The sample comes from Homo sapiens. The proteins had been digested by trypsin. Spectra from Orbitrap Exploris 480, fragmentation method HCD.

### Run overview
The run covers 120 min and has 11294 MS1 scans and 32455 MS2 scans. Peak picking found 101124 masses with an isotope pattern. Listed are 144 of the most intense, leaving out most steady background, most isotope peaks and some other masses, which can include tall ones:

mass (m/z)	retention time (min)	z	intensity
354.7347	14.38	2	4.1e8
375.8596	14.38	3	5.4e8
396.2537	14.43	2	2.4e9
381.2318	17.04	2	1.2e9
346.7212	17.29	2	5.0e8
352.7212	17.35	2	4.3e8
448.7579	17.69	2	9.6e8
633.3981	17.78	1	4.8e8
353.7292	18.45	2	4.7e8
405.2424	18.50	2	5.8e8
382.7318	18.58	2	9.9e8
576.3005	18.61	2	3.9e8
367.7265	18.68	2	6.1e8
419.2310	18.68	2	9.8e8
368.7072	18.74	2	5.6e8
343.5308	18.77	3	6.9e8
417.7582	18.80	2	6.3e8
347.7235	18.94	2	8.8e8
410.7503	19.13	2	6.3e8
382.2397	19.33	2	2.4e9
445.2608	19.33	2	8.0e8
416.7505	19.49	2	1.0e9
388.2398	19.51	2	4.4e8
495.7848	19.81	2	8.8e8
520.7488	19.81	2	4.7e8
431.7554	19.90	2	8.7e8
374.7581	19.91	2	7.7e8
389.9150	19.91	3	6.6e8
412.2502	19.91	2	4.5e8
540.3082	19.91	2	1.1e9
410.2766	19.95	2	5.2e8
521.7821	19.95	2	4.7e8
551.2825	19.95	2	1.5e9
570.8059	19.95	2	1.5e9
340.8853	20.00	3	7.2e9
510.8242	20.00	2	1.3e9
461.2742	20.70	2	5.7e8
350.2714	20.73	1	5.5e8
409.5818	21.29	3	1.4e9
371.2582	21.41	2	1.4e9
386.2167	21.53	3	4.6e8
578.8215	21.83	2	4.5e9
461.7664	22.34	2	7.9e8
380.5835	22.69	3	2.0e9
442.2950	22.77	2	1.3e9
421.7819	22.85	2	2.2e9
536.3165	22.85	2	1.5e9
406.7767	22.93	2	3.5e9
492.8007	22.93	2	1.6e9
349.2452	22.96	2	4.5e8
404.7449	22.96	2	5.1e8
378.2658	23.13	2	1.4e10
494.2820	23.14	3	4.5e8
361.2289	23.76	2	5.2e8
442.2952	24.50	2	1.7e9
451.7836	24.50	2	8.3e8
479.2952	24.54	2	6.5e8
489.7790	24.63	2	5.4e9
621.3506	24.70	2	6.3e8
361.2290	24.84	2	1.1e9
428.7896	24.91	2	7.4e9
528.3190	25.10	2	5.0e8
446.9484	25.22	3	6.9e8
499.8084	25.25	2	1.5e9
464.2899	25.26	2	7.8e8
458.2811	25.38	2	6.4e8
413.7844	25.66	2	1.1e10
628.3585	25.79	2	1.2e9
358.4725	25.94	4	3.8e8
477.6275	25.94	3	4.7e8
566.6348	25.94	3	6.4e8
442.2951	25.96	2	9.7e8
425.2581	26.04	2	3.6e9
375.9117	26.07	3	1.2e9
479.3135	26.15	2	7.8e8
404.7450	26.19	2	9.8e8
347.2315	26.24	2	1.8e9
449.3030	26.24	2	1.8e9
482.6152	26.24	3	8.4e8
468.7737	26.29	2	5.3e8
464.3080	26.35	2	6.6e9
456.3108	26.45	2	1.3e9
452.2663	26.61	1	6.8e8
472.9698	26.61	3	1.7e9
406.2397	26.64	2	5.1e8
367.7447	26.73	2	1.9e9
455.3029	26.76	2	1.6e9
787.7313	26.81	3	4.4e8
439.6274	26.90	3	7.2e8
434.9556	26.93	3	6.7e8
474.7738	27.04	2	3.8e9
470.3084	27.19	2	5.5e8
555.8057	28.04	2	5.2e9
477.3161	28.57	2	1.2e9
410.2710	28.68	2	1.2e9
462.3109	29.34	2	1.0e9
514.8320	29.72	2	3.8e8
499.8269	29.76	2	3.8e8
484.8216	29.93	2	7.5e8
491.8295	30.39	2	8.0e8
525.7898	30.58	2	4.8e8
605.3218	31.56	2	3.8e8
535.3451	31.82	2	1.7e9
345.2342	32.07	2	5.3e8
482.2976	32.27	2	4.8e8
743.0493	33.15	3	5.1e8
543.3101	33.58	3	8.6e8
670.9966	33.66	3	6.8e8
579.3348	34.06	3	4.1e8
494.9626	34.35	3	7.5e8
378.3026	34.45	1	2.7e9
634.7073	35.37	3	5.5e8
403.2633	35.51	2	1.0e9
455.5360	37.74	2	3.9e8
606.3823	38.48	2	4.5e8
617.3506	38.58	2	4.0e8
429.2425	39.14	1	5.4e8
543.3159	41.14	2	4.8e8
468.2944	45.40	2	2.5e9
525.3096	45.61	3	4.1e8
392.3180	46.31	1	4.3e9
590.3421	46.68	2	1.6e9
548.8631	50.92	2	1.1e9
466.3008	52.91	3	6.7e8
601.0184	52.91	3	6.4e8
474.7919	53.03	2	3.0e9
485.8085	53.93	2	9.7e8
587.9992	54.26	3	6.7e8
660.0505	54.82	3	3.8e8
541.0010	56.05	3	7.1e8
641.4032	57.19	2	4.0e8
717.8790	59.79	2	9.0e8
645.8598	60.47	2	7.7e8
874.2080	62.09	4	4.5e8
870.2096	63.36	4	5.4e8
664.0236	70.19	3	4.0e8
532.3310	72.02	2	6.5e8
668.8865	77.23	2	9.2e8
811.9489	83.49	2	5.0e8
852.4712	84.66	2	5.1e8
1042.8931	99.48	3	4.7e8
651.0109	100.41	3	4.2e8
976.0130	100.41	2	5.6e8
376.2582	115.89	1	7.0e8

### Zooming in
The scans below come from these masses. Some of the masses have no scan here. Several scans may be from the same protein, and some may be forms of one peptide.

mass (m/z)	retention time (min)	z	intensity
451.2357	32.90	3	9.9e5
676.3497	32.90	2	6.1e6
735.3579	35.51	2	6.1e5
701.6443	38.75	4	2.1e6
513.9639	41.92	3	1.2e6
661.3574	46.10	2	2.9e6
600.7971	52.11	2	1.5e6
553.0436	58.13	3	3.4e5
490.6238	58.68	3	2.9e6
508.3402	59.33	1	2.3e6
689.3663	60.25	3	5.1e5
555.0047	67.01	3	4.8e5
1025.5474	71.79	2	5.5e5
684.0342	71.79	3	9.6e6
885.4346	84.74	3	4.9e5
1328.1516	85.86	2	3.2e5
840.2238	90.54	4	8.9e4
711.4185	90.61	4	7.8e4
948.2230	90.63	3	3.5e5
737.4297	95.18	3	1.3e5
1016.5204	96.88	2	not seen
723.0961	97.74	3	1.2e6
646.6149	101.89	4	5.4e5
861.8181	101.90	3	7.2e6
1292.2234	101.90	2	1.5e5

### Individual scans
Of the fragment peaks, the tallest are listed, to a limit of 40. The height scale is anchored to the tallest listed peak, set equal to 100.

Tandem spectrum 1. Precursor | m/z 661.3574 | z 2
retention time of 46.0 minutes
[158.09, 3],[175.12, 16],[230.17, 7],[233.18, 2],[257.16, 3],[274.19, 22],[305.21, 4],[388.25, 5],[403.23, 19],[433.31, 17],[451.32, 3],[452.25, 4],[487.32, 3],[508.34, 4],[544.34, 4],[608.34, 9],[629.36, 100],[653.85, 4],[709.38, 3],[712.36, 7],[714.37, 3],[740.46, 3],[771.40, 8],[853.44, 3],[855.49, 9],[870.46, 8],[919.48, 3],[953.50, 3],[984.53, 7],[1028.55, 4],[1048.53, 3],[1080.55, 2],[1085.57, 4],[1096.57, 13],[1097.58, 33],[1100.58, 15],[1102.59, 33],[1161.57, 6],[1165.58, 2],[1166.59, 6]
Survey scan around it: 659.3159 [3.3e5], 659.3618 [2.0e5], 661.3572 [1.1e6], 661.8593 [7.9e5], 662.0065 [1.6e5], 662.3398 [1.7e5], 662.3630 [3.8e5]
Rank 1: (+304.21)-M(+15.99)VGPVDEVR
ID confidence: 99%
Annotated peaks: {"158.09": "y1-NH3", "175.12": "y1", "257.16": "y2-NH3", "274.19": "y2", "305.21": "whole tag", "403.23": "y3", "452.25": "b1", "487.32": "b2-CH4SO", "544.34": "b3-CH4SO", "608.34": "b3", "629.36": "prec-CH4SO 2+", "714.37": "y6", "740.46": "b5-CH4SO", "771.40": "y7", "853.44": "y8-NH3", "855.49": "b6-CH4SO", "870.46": "y8", "919.48": "b6", "984.53": "b7-CH4SO", "1048.53": "b7"}

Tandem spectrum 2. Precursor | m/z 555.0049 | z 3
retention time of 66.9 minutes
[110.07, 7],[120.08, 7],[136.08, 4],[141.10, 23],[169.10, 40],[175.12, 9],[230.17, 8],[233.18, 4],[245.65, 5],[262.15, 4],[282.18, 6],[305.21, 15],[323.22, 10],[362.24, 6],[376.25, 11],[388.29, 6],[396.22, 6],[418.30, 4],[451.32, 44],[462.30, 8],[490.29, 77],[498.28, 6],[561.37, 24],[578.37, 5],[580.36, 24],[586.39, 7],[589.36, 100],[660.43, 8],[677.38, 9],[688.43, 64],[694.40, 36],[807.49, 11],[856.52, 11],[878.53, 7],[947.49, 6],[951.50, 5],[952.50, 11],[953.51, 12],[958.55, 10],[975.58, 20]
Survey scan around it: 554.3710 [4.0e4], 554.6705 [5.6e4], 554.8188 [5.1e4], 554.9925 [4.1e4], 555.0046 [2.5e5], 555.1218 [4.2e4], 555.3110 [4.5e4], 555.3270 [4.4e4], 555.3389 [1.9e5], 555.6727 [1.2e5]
Rank 1: (+304.21)-GQVVPALNEK(+304.21)
ID confidence: 99%
Annotated peaks: {"141.10": "int(PA-CO)", "169.10": "int(PA)", "282.18": "int(PAL)", "305.21": "whole tag", "362.24": "b1", "396.22": "int(PALN)", "451.32": "y1", "462.30": "a2", "490.29": "b2", "561.37": "a3", "580.36": "y2", "589.36": "b3", "660.43": "a4", "677.38": "y3-NH3", "688.43": "b4", "694.40": "y3", "807.49": "y4", "856.52": "b6", "878.53": "y5", "958.55": "y6-NH3", "975.58": "y6"}

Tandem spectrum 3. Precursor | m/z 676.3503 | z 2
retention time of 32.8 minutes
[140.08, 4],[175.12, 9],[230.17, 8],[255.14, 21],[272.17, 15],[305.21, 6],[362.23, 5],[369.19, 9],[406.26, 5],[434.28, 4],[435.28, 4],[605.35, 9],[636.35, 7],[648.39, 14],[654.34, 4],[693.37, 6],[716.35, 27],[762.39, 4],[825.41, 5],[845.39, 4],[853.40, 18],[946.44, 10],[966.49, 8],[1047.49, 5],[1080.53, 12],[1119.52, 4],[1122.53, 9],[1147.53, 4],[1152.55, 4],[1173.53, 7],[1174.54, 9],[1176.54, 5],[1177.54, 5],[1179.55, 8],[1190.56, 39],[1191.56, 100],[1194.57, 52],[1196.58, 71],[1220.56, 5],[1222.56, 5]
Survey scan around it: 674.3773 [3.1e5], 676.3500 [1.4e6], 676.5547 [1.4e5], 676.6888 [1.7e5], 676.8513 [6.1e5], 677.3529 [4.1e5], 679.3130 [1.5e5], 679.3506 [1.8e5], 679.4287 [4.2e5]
Rank 1: (+304.21)-TTEGC(+57.02)LNPR
ID confidence: 99%
Annotated peaks: {"175.12": "y1", "255.14": "y2-NH3", "272.17": "y2", "305.21": "whole tag", "369.19": "y3-NH3", "406.26": "b1", "636.35": "b3", "693.37": "b4", "716.35": "y6", "825.41": "a5", "845.39": "y7", "853.40": "b5", "946.44": "y8", "966.49": "b6", "1080.53": "b7"}

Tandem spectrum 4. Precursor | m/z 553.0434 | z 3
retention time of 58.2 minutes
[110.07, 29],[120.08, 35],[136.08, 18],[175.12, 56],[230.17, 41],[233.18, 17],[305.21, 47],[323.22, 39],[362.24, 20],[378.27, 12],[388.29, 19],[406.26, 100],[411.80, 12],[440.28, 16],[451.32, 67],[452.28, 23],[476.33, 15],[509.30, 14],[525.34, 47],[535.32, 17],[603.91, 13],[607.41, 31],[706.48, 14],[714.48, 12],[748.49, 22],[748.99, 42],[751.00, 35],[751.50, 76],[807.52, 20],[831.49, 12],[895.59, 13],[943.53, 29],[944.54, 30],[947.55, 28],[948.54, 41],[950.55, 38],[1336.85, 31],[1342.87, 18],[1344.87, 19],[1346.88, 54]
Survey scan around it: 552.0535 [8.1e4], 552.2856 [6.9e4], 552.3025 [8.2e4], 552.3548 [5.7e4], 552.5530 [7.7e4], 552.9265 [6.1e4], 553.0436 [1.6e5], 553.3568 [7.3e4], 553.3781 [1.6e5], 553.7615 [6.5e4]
Rank 1: (+304.21)-K(+304.21)ITVGVK(+304.21)
ID confidence: 85%
Lower-ranked matches: something unlisted (15%)
Annotated peaks: {"305.21": "whole tag", "451.32": "y1", "476.33": "b3 2+", "603.91": "b6 2+", "607.41": "y3", "706.48": "y4", "807.52": "y5"}

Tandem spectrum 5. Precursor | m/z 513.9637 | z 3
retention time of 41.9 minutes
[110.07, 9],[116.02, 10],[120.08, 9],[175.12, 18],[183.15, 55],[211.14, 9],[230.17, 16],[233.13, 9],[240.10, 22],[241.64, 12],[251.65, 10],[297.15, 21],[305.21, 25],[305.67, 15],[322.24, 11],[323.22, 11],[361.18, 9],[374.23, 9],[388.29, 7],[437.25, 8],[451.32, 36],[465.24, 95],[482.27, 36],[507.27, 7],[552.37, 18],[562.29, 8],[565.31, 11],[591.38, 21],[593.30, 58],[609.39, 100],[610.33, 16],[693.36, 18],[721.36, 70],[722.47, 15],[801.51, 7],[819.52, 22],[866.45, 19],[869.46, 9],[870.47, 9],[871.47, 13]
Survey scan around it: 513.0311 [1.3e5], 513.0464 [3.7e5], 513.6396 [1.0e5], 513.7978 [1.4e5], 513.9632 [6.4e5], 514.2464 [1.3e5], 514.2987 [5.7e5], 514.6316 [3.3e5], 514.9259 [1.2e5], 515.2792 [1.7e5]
Rank 1: (+304.21)-C(+57.02)QQPIGTK(+304.21)
ID confidence: 99%
Annotated peaks: {"183.15": "int(PI-CO)", "211.14": "int(PI)", "305.21": "whole tag", "437.25": "a1", "451.32": "y1", "465.24": "b1", "552.37": "y2", "565.31": "a2", "591.38": "y3-H2O", "593.30": "b2", "609.39": "y3", "693.36": "a3", "721.36": "b3", "722.47": "y4", "801.51": "y5-H2O", "819.52": "y5"}

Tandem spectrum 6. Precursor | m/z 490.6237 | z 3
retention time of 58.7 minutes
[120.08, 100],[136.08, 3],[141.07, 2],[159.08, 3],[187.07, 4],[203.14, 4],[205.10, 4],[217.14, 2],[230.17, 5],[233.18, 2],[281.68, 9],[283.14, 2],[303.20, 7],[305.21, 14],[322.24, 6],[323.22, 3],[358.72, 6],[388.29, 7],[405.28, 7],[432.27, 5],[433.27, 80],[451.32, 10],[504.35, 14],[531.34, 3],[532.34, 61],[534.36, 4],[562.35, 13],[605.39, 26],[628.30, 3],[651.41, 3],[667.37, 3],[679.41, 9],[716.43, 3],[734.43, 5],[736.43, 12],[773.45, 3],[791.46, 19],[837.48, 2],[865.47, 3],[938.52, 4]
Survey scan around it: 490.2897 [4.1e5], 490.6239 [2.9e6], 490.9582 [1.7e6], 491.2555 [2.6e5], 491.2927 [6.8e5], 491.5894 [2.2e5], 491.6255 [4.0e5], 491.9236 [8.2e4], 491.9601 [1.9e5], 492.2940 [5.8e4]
Rank 1: (+304.21)-QVFGEAT(-18.01)K(+304.21)
ID confidence: 90%
Annotated peaks: {"120.08": "immonium F", "159.08": "int(GE-CO)", "187.07": "int(GE)", "205.10": "int(FG)", "303.20": "y3 2+", "305.21": "whole tag", "358.72": "y4-H2O 2+", "405.28": "a1", "433.27": "b1", "451.32": "y1", "504.35": "a2", "532.34": "b2", "534.36": "y2", "605.39": "y3", "651.41": "a3", "679.41": "b3", "716.43": "y4-H2O", "734.43": "y4", "736.43": "b4", "773.45": "y5-H2O", "791.46": "y5", "837.48": "a5", "865.47": "b5", "938.52": "y6"}

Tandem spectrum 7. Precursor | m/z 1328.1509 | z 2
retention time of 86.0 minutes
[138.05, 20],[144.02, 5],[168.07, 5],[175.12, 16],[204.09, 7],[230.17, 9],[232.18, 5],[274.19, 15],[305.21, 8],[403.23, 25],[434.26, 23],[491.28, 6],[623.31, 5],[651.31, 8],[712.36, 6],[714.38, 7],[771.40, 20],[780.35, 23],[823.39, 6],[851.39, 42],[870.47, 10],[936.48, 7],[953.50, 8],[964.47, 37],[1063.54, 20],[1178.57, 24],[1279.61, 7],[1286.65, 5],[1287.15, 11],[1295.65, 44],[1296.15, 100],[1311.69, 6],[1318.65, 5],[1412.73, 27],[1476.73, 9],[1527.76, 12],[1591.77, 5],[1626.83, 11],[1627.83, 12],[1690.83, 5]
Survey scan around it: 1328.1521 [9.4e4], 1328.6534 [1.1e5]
Rank 1: (+304.21)-EGC(+57.02)EAIVDTGTSLM(+15.99)VGPVDEVR as its M+1 isotope
ID confidence: 99%
Annotated peaks: {"175.12": "y1", "274.19": "y2", "305.21": "whole tag", "403.23": "y3", "434.26": "b1", "491.28": "b2", "623.31": "a3", "651.31": "b3", "714.38": "y6", "771.40": "y7", "780.35": "b4", "823.39": "a5", "851.39": "b5", "870.47": "y8", "936.48": "a6", "953.50": "y9-CH4SO", "964.47": "b6", "1063.54": "b7", "1178.57": "b8", "1279.61": "b9", "1295.65": "prec-CH4SO 2+", "1296.15": "prec-CH4SO 2+ isotope", "1311.69": "y13-CH4SO", "1412.73": "y14-CH4SO", "1476.73": "y14", "1527.76": "y15-CH4SO", "1591.77": "y15", "1626.83": "y16-CH4SO", "1627.83": "y16-CH4SO isotope", "1690.83": "y16"}

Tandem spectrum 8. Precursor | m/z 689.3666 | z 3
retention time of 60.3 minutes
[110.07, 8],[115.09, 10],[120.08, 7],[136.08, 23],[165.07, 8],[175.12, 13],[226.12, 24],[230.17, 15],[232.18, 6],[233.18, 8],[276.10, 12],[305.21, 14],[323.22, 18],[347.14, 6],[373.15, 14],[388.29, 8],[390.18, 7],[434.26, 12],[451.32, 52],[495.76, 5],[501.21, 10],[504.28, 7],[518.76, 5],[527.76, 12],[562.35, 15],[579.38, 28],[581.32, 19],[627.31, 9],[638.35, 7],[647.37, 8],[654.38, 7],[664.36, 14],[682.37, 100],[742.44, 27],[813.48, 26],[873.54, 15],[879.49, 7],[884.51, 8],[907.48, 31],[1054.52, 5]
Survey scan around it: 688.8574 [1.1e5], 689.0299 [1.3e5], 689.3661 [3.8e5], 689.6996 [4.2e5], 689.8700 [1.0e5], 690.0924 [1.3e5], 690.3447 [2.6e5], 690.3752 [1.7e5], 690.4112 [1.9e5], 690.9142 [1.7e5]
Rank 1: (+304.21)-EFTPQM(+15.99)QAAYQK(+304.21)
ID confidence: 99%
Annotated peaks: {"120.08": "immonium F", "136.08": "immonium Y", "226.12": "int(PQ)", "276.10": "int(QM(+15.99))", "305.21": "whole tag", "347.14": "int(M(+15.99)QA)", "373.15": "int(PQM(+15.99))", "434.26": "b1", "451.32": "y1", "501.21": "int(PQM(+15.99)Q)", "562.35": "y2-NH3", "579.38": "y2", "581.32": "b2", "654.38": "a3", "664.36": "b3-H2O", "682.37": "b3", "742.44": "y3", "813.48": "y4", "879.49": "a5", "884.51": "y5", "907.48": "b5", "1054.52": "b6"}

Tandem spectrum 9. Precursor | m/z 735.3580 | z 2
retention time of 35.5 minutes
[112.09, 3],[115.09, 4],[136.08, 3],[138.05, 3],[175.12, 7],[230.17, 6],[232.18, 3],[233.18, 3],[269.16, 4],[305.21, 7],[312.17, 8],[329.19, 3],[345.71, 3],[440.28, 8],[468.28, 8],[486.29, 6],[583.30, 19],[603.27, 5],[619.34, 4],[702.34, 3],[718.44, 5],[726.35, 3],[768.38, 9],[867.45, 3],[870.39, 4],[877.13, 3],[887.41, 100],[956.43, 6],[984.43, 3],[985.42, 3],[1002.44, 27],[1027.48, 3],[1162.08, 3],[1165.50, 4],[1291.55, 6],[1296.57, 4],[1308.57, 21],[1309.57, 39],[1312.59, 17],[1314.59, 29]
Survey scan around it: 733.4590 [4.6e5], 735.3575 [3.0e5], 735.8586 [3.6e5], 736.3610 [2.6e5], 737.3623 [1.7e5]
Rank 1: (+304.21)-YN(+0.98)GQVC(+57.02)GGPGR
ID confidence: 99%
Annotated peaks: {"112.09": "immonium R-NH3", "136.08": "immonium Y", "175.12": "y1", "305.21": "whole tag", "312.17": "y3-NH3", "329.19": "y3", "440.28": "a1", "468.28": "b1", "583.30": "b2", "603.27": "y6", "702.34": "y7", "726.35": "prec-H2O 2+", "768.38": "b4", "867.45": "b5", "870.39": "y9-NH3", "887.41": "y9", "985.42": "y10-NH3", "1002.44": "y10", "1027.48": "b6"}

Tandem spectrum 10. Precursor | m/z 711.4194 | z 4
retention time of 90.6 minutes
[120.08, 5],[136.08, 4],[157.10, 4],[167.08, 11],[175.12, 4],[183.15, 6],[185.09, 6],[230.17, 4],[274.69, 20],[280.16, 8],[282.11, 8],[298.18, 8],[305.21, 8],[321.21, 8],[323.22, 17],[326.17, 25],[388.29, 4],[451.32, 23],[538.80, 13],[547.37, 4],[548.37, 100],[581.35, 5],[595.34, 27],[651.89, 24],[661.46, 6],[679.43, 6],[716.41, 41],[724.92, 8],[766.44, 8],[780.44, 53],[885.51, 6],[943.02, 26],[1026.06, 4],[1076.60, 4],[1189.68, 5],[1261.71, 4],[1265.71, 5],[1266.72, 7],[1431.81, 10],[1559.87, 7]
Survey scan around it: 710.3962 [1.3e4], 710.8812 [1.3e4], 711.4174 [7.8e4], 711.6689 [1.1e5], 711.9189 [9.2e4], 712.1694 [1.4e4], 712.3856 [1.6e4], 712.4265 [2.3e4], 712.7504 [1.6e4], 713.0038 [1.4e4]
Rank 1: (+304.21)-RITSEGQILEQPLDPSLIPK(+304.21)
ID confidence: 99%
Annotated peaks: {"157.10": "int(PS-CO)", "167.08": "int(PS-H2O)", "185.09": "int(PS)", "274.69": "y2 2+", "280.16": "int(PSL-H2O)", "298.18": "int(PSL)", "305.21": "whole tag", "326.17": "int(PLD)", "451.32": "y1", "538.80": "b7 2+", "548.37": "y2", "595.34": "b8 2+", "651.89": "b9 2+", "661.46": "y3", "716.41": "b10 2+", "780.44": "b11 2+", "885.51": "b13 2+", "943.02": "b14 2+", "1026.06": "b16-H2O 2+", "1076.60": "b7", "1189.68": "b8", "1431.81": "b10", "1559.87": "b11"}

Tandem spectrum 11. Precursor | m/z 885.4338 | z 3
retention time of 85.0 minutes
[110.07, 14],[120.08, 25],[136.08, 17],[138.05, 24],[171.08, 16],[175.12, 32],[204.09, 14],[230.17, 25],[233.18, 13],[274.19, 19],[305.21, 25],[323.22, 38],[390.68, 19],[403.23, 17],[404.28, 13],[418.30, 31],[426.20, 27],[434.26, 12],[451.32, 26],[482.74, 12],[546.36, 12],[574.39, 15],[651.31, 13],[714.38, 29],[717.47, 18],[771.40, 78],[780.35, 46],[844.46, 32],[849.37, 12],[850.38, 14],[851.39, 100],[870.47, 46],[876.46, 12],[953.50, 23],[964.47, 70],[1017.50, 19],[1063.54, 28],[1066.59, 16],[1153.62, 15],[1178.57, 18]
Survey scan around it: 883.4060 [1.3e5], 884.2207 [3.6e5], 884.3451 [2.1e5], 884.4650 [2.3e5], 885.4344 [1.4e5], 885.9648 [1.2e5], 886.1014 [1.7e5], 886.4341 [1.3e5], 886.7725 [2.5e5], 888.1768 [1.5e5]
Relative to scan 1, the neutral mass is about 1332.58 Da heavier. Recurring here: scan 1's y1, y2, y3, y6, y7 and y8.
Rank 1: (+304.21)-EGC(+57.02)EAIVDTGTSLM(+15.99)VGPVDEVR
ID confidence: 99%
Annotated peaks: {"175.12": "y1", "274.19": "y2", "305.21": "whole tag", "403.23": "y3", "434.26": "b1", "651.31": "b3", "714.38": "y6", "771.40": "y7", "780.35": "b4", "851.39": "b5", "870.47": "y8", "953.50": "y9-CH4SO", "964.47": "b6", "1017.50": "y9", "1063.54": "b7", "1066.59": "y10-CH4SO", "1153.62": "y11-CH4SO", "1178.57": "b8"}

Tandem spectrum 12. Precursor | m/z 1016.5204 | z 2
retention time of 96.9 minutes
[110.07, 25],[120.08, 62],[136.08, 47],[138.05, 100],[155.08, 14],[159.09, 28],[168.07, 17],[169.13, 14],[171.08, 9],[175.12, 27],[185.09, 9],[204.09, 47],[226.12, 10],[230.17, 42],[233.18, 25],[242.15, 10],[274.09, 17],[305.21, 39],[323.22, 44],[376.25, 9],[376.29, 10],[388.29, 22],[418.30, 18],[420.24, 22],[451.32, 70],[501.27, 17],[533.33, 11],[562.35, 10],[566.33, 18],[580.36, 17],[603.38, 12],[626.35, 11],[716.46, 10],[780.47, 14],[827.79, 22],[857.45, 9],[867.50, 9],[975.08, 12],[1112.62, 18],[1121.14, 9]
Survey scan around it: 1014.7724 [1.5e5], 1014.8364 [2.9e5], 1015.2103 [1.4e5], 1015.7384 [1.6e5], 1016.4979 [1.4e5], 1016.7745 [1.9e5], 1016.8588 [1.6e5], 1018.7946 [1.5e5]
Rank 1: no confident match

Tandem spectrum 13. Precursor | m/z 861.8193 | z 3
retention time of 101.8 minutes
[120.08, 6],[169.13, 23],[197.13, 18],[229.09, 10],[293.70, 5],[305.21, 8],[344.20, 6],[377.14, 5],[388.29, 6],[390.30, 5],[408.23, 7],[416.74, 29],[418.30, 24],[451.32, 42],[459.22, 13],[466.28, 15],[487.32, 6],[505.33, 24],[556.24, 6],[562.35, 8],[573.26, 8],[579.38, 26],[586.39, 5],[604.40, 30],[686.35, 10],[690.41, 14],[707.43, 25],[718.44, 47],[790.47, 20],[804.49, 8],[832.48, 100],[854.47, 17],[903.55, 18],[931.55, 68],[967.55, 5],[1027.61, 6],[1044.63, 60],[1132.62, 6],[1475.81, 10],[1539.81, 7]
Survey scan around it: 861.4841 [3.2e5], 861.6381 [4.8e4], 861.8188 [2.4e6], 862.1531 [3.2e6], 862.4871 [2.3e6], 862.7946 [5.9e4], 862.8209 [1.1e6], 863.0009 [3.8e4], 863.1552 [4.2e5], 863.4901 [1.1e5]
Rank 1: (+304.21)-ISVNNVLPVFDNLM(+15.99)QQK(+304.21)
ID confidence: 99%
Annotated peaks: {"120.08": "immonium F", "169.13": "int(PV-CO)", "197.13": "int(PV)", "229.09": "int(NN)", "305.21": "whole tag", "344.20": "int(PVF)", "377.14": "int(FDN)", "390.30": "a1", "418.30": "b1", "451.32": "y1", "459.22": "int(PVFD)", "487.32": "b2-H2O", "505.33": "b2", "562.35": "y2-NH3", "573.26": "int(PVFDN)", "579.38": "y2", "586.39": "b3-H2O", "604.40": "b3", "686.35": "int(PVFDNL)", "690.41": "y3-NH3", "707.43": "y3", "718.44": "b4", "790.47": "y4-CH4SO", "804.49": "a5", "832.48": "b5", "854.47": "y4", "903.55": "a6", "931.55": "b6", "967.55": "y5", "1027.61": "b7-NH3", "1044.63": "b7", "1132.62": "y7-CH4SO", "1475.81": "y10-CH4SO", "1539.81": "y10"}

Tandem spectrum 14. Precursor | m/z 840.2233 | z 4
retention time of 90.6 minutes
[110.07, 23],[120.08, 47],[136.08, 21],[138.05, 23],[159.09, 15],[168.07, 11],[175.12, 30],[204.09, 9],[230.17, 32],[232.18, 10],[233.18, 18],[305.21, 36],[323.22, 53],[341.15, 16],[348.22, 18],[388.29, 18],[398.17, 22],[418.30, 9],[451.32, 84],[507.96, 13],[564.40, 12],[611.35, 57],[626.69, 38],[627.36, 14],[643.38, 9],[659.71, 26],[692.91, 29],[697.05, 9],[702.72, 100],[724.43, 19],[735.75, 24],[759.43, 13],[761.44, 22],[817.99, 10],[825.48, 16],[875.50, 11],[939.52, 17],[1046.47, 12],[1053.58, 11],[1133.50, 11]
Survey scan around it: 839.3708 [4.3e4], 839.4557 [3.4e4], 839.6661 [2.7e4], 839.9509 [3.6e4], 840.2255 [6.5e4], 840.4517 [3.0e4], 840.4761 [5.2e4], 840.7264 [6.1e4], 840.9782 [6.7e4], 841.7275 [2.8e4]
Rank 1: (+304.21)-K(+304.21)AYWQVHLDQVEVASGLTLC(+57.02)K(+304.21)
ID confidence: 99%
Annotated peaks: {"110.07": "immonium H", "136.08": "immonium Y", "159.09": "immonium W", "305.21": "whole tag", "451.32": "y1", "507.96": "b7 3+", "611.35": "y2", "626.69": "b10 3+", "643.38": "b5 2+", "659.71": "b11 3+", "692.91": "b6 2+", "702.72": "b12 3+", "724.43": "y3", "735.75": "b13 3+", "759.43": "b14 3+", "761.44": "b7 2+", "817.99": "b8 2+", "825.48": "y4", "875.50": "b9 2+", "939.52": "b10 2+", "1053.58": "b12 2+"}

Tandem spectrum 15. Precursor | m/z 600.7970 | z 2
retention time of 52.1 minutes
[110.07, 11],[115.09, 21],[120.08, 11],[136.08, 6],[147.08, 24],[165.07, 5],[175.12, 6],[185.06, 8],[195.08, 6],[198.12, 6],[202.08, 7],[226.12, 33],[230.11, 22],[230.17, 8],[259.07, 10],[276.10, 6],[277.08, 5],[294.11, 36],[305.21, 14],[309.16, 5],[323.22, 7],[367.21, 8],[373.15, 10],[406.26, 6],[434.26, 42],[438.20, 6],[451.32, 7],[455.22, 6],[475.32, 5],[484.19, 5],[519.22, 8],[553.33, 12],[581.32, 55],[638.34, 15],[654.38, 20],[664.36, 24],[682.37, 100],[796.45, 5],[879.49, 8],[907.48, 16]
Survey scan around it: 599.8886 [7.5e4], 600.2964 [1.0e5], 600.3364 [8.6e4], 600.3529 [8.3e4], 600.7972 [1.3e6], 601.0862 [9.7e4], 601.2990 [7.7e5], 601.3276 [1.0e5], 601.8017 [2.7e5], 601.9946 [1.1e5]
Compared with scan 8, this peptide measures about 865.50 Da lighter. Recurring here: that scan's b1, b2, b3 and b5.
Rank 1: (+304.21)-EFTPQM(+15.99)Q
ID confidence: 98%
Annotated peaks: {"120.08": "immonium F", "147.08": "y1", "198.12": "int(PQ-CO)", "226.12": "int(PQ)", "230.11": "y2-CH4SO", "276.10": "y2-H2O", "277.08": "y2-NH3", "294.11": "y2", "305.21": "whole tag", "373.15": "int(PQM(+15.99))", "406.26": "a1", "434.26": "b1", "455.22": "y4-CH4SO", "519.22": "y4", "553.33": "a2", "581.32": "b2", "654.38": "a3", "664.36": "b3-H2O", "682.37": "b3", "879.49": "a5", "907.48": "b5"}

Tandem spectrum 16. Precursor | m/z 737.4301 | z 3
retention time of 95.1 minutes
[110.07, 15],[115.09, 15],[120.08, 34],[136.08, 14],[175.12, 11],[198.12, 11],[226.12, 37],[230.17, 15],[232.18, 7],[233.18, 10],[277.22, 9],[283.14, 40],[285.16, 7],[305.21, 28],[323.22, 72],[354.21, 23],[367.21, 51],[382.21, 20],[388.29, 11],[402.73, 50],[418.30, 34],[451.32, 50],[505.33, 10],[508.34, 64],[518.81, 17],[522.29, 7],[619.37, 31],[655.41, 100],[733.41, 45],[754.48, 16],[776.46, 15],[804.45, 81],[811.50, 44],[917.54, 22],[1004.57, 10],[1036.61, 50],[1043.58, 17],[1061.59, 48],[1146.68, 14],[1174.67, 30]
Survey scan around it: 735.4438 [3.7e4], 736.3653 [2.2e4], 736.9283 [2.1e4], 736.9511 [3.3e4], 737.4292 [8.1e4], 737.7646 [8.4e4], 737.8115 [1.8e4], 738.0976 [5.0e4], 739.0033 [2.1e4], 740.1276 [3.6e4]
Rank 1: (+304.21)-LSNNALSGLPQGVFGK(+304.21)
ID confidence: 99%
Annotated peaks: {"120.08": "immonium F", "198.12": "int(PQ-CO)", "226.12": "int(PQ)", "283.14": "int(PQG)", "285.16": "int(QGV)", "305.21": "whole tag", "382.21": "int(PQGV)", "418.30": "b1", "451.32": "y1", "505.33": "b2", "508.34": "y2", "518.81": "y7 2+", "619.37": "b3", "655.41": "y3", "733.41": "b4", "754.48": "y4", "776.46": "a5", "804.45": "b5", "811.50": "y5", "917.54": "b6", "1004.57": "b7", "1036.61": "y7", "1043.58": "b8-H2O", "1061.59": "b8", "1146.68": "a9", "1174.67": "b9"}

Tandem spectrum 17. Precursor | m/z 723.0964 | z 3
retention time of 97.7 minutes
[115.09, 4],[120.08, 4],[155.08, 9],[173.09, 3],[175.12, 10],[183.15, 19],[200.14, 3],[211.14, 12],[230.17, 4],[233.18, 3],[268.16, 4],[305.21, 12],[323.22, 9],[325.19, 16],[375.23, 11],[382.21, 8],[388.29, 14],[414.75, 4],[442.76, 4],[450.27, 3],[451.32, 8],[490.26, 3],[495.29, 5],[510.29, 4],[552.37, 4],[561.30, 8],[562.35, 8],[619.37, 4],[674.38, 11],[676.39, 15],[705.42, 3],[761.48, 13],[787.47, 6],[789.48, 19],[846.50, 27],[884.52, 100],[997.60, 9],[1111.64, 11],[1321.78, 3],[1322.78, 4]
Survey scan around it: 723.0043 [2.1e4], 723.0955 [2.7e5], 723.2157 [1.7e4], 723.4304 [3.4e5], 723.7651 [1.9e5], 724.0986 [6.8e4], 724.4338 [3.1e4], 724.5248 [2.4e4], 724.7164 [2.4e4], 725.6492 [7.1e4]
Rank 1: K(+304.21)EGGLGPLNIPLLADVTR
ID confidence: 98%
Annotated peaks: {"155.08": "int(GP)", "175.12": "y1", "183.15": "int(PL-CO)", "211.14": "int(PL)", "268.16": "int(LGP)", "305.21": "whole tag", "325.19": "int(PLN)", "375.23": "y3", "382.21": "int(GPLN)", "414.75": "b6-H2O 2+", "442.76": "y8 2+", "490.26": "y4", "510.29": "int(PLLAD)", "561.30": "y5", "562.35": "b2", "619.37": "b3", "674.38": "y6", "676.39": "b4", "761.48": "a5", "787.47": "y7", "789.48": "b5", "846.50": "b6", "884.52": "y8", "997.60": "y9", "1111.64": "y10", "1321.78": "y12", "1322.78": "y12 isotope"}

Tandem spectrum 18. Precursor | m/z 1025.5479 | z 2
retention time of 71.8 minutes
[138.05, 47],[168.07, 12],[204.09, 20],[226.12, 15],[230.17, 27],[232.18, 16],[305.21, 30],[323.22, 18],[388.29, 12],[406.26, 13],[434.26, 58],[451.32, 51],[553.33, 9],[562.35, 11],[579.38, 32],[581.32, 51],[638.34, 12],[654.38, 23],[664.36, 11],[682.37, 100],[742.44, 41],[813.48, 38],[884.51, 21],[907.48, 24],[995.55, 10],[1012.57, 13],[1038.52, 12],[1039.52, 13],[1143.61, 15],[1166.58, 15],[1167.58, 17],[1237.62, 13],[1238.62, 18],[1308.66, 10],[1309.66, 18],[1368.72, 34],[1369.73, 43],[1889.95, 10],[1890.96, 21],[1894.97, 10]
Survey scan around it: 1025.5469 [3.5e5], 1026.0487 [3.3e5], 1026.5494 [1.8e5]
Relative to scan 8, the neutral mass is about 16.00 Da lighter. Shared peaks include that scan's b2, b3, b5, y1, y2, y3, y4 and y5. Shifted by that mass: that scan's b6 to 1038.52.
Rank 1: (+304.21)-EFTPQMQAAYQK(+304.21)
ID confidence: 99%
Annotated peaks: {"226.12": "int(PQ)", "305.21": "whole tag", "406.26": "a1", "434.26": "b1", "451.32": "y1", "553.33": "a2", "562.35": "y2-NH3", "579.38": "y2", "581.32": "b2", "654.38": "a3", "664.36": "b3-H2O", "682.37": "b3", "742.44": "y3", "813.48": "y4", "884.51": "y5", "907.48": "b5", "995.55": "y6-NH3", "1012.57": "y6", "1038.52": "b6", "1039.52": "b6 isotope", "1143.61": "y7", "1166.58": "b7", "1167.58": "b7 isotope", "1237.62": "b8", "1238.62": "b8 isotope", "1308.66": "b9", "1368.72": "y9", "1369.73": "y9 isotope"}

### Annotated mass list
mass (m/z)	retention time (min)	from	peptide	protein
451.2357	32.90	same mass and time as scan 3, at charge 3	(+304.21)-TTEGC(+57.02)LNPR	ITGB2
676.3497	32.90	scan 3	(+304.21)-TTEGC(+57.02)LNPR	ITGB2
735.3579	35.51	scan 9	(+304.21)-YN(+0.98)GQVC(+57.02)GGPGR	ITGB2
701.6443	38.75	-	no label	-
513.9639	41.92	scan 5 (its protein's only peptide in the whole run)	(+304.21)-C(+57.02)QQPIGTK(+304.21)	FHL2 (rests on one peptide)
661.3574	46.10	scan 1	(+304.21)-M(+15.99)VGPVDEVR	CTSD
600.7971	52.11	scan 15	(+304.21)-EFTPQM(+15.99)Q	HBD (or a close relative)
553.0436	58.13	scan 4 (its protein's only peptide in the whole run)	(+304.21)-K(+304.21)ITVGVK(+304.21)	RPS4Y1 (rests on one peptide)
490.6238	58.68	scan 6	(+304.21)-QVFGEAT(-18.01)K(+304.21)	CTSD
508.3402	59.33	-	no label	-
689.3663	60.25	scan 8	(+304.21)-EFTPQM(+15.99)QAAYQK(+304.21)	HBD (or a close relative)
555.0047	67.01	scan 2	(+304.21)-GQVVPALNEK(+304.21)	CPN2
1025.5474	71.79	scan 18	(+304.21)-EFTPQMQAAYQK(+304.21)	HBD (or a close relative)
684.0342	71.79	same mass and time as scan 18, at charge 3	(+304.21)-EFTPQMQAAYQK(+304.21)	HBD (or a close relative)
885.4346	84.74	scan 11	(+304.21)-EGC(+57.02)EAIVDTGTSLM(+15.99)VGPVDEVR	CTSD
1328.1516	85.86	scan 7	(+304.21)-EGC(+57.02)EAIVDTGTSLM(+15.99)VGPVDEVR as its M+1 isotope	CTSD
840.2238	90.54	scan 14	(+304.21)-K(+304.21)AYWQVHLDQVEVASGLTLC(+57.02)K(+304.21)	CTSD
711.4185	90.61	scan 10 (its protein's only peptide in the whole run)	(+304.21)-RITSEGQILEQPLDPSLIPK(+304.21)	CCDC80 (rests on one peptide)
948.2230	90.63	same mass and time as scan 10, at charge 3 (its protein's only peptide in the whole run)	(+304.21)-RITSEGQILEQPLDPSLIPK(+304.21)	CCDC80 (rests on one peptide)
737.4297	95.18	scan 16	(+304.21)-LSNNALSGLPQGVFGK(+304.21)	CPN2
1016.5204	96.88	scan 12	no label	-
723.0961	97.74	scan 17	K(+304.21)EGGLGPLNIPLLADVTR	PRDX2
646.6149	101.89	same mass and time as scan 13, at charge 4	(+304.21)-ISVNNVLPVFDNLM(+15.99)QQK(+304.21)	CTSD
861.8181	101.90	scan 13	(+304.21)-ISVNNVLPVFDNLM(+15.99)QQK(+304.21)	CTSD
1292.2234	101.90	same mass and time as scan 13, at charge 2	(+304.21)-ISVNNVLPVFDNLM(+15.99)QQK(+304.21)	CTSD

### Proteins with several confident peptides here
- Scans 1, 6, 7, 11, 13 and 14: 5 peptides of Cathepsin D (CTSD, P07339). These scans cover residues 177-184, 206-222 and 267-309 of its 412 residues.
- Scans 2 and 16: 2 peptides of Carboxypeptidase N subunit 2 (CPN2, P22792). These scans cover residues 200-215 and 432-441 of its 545 residues.
- Scans 3 and 9: 2 peptides of Integrin beta-2 (ITGB2, P05107). These scans cover residues 544-554 and 578-586 of its 769 residues.
- Scans 8, 15 and 18: 2 peptides of Hemoglobin subunit delta (HBD, P02042). These scans cover residues 122-133 of its 147 residues.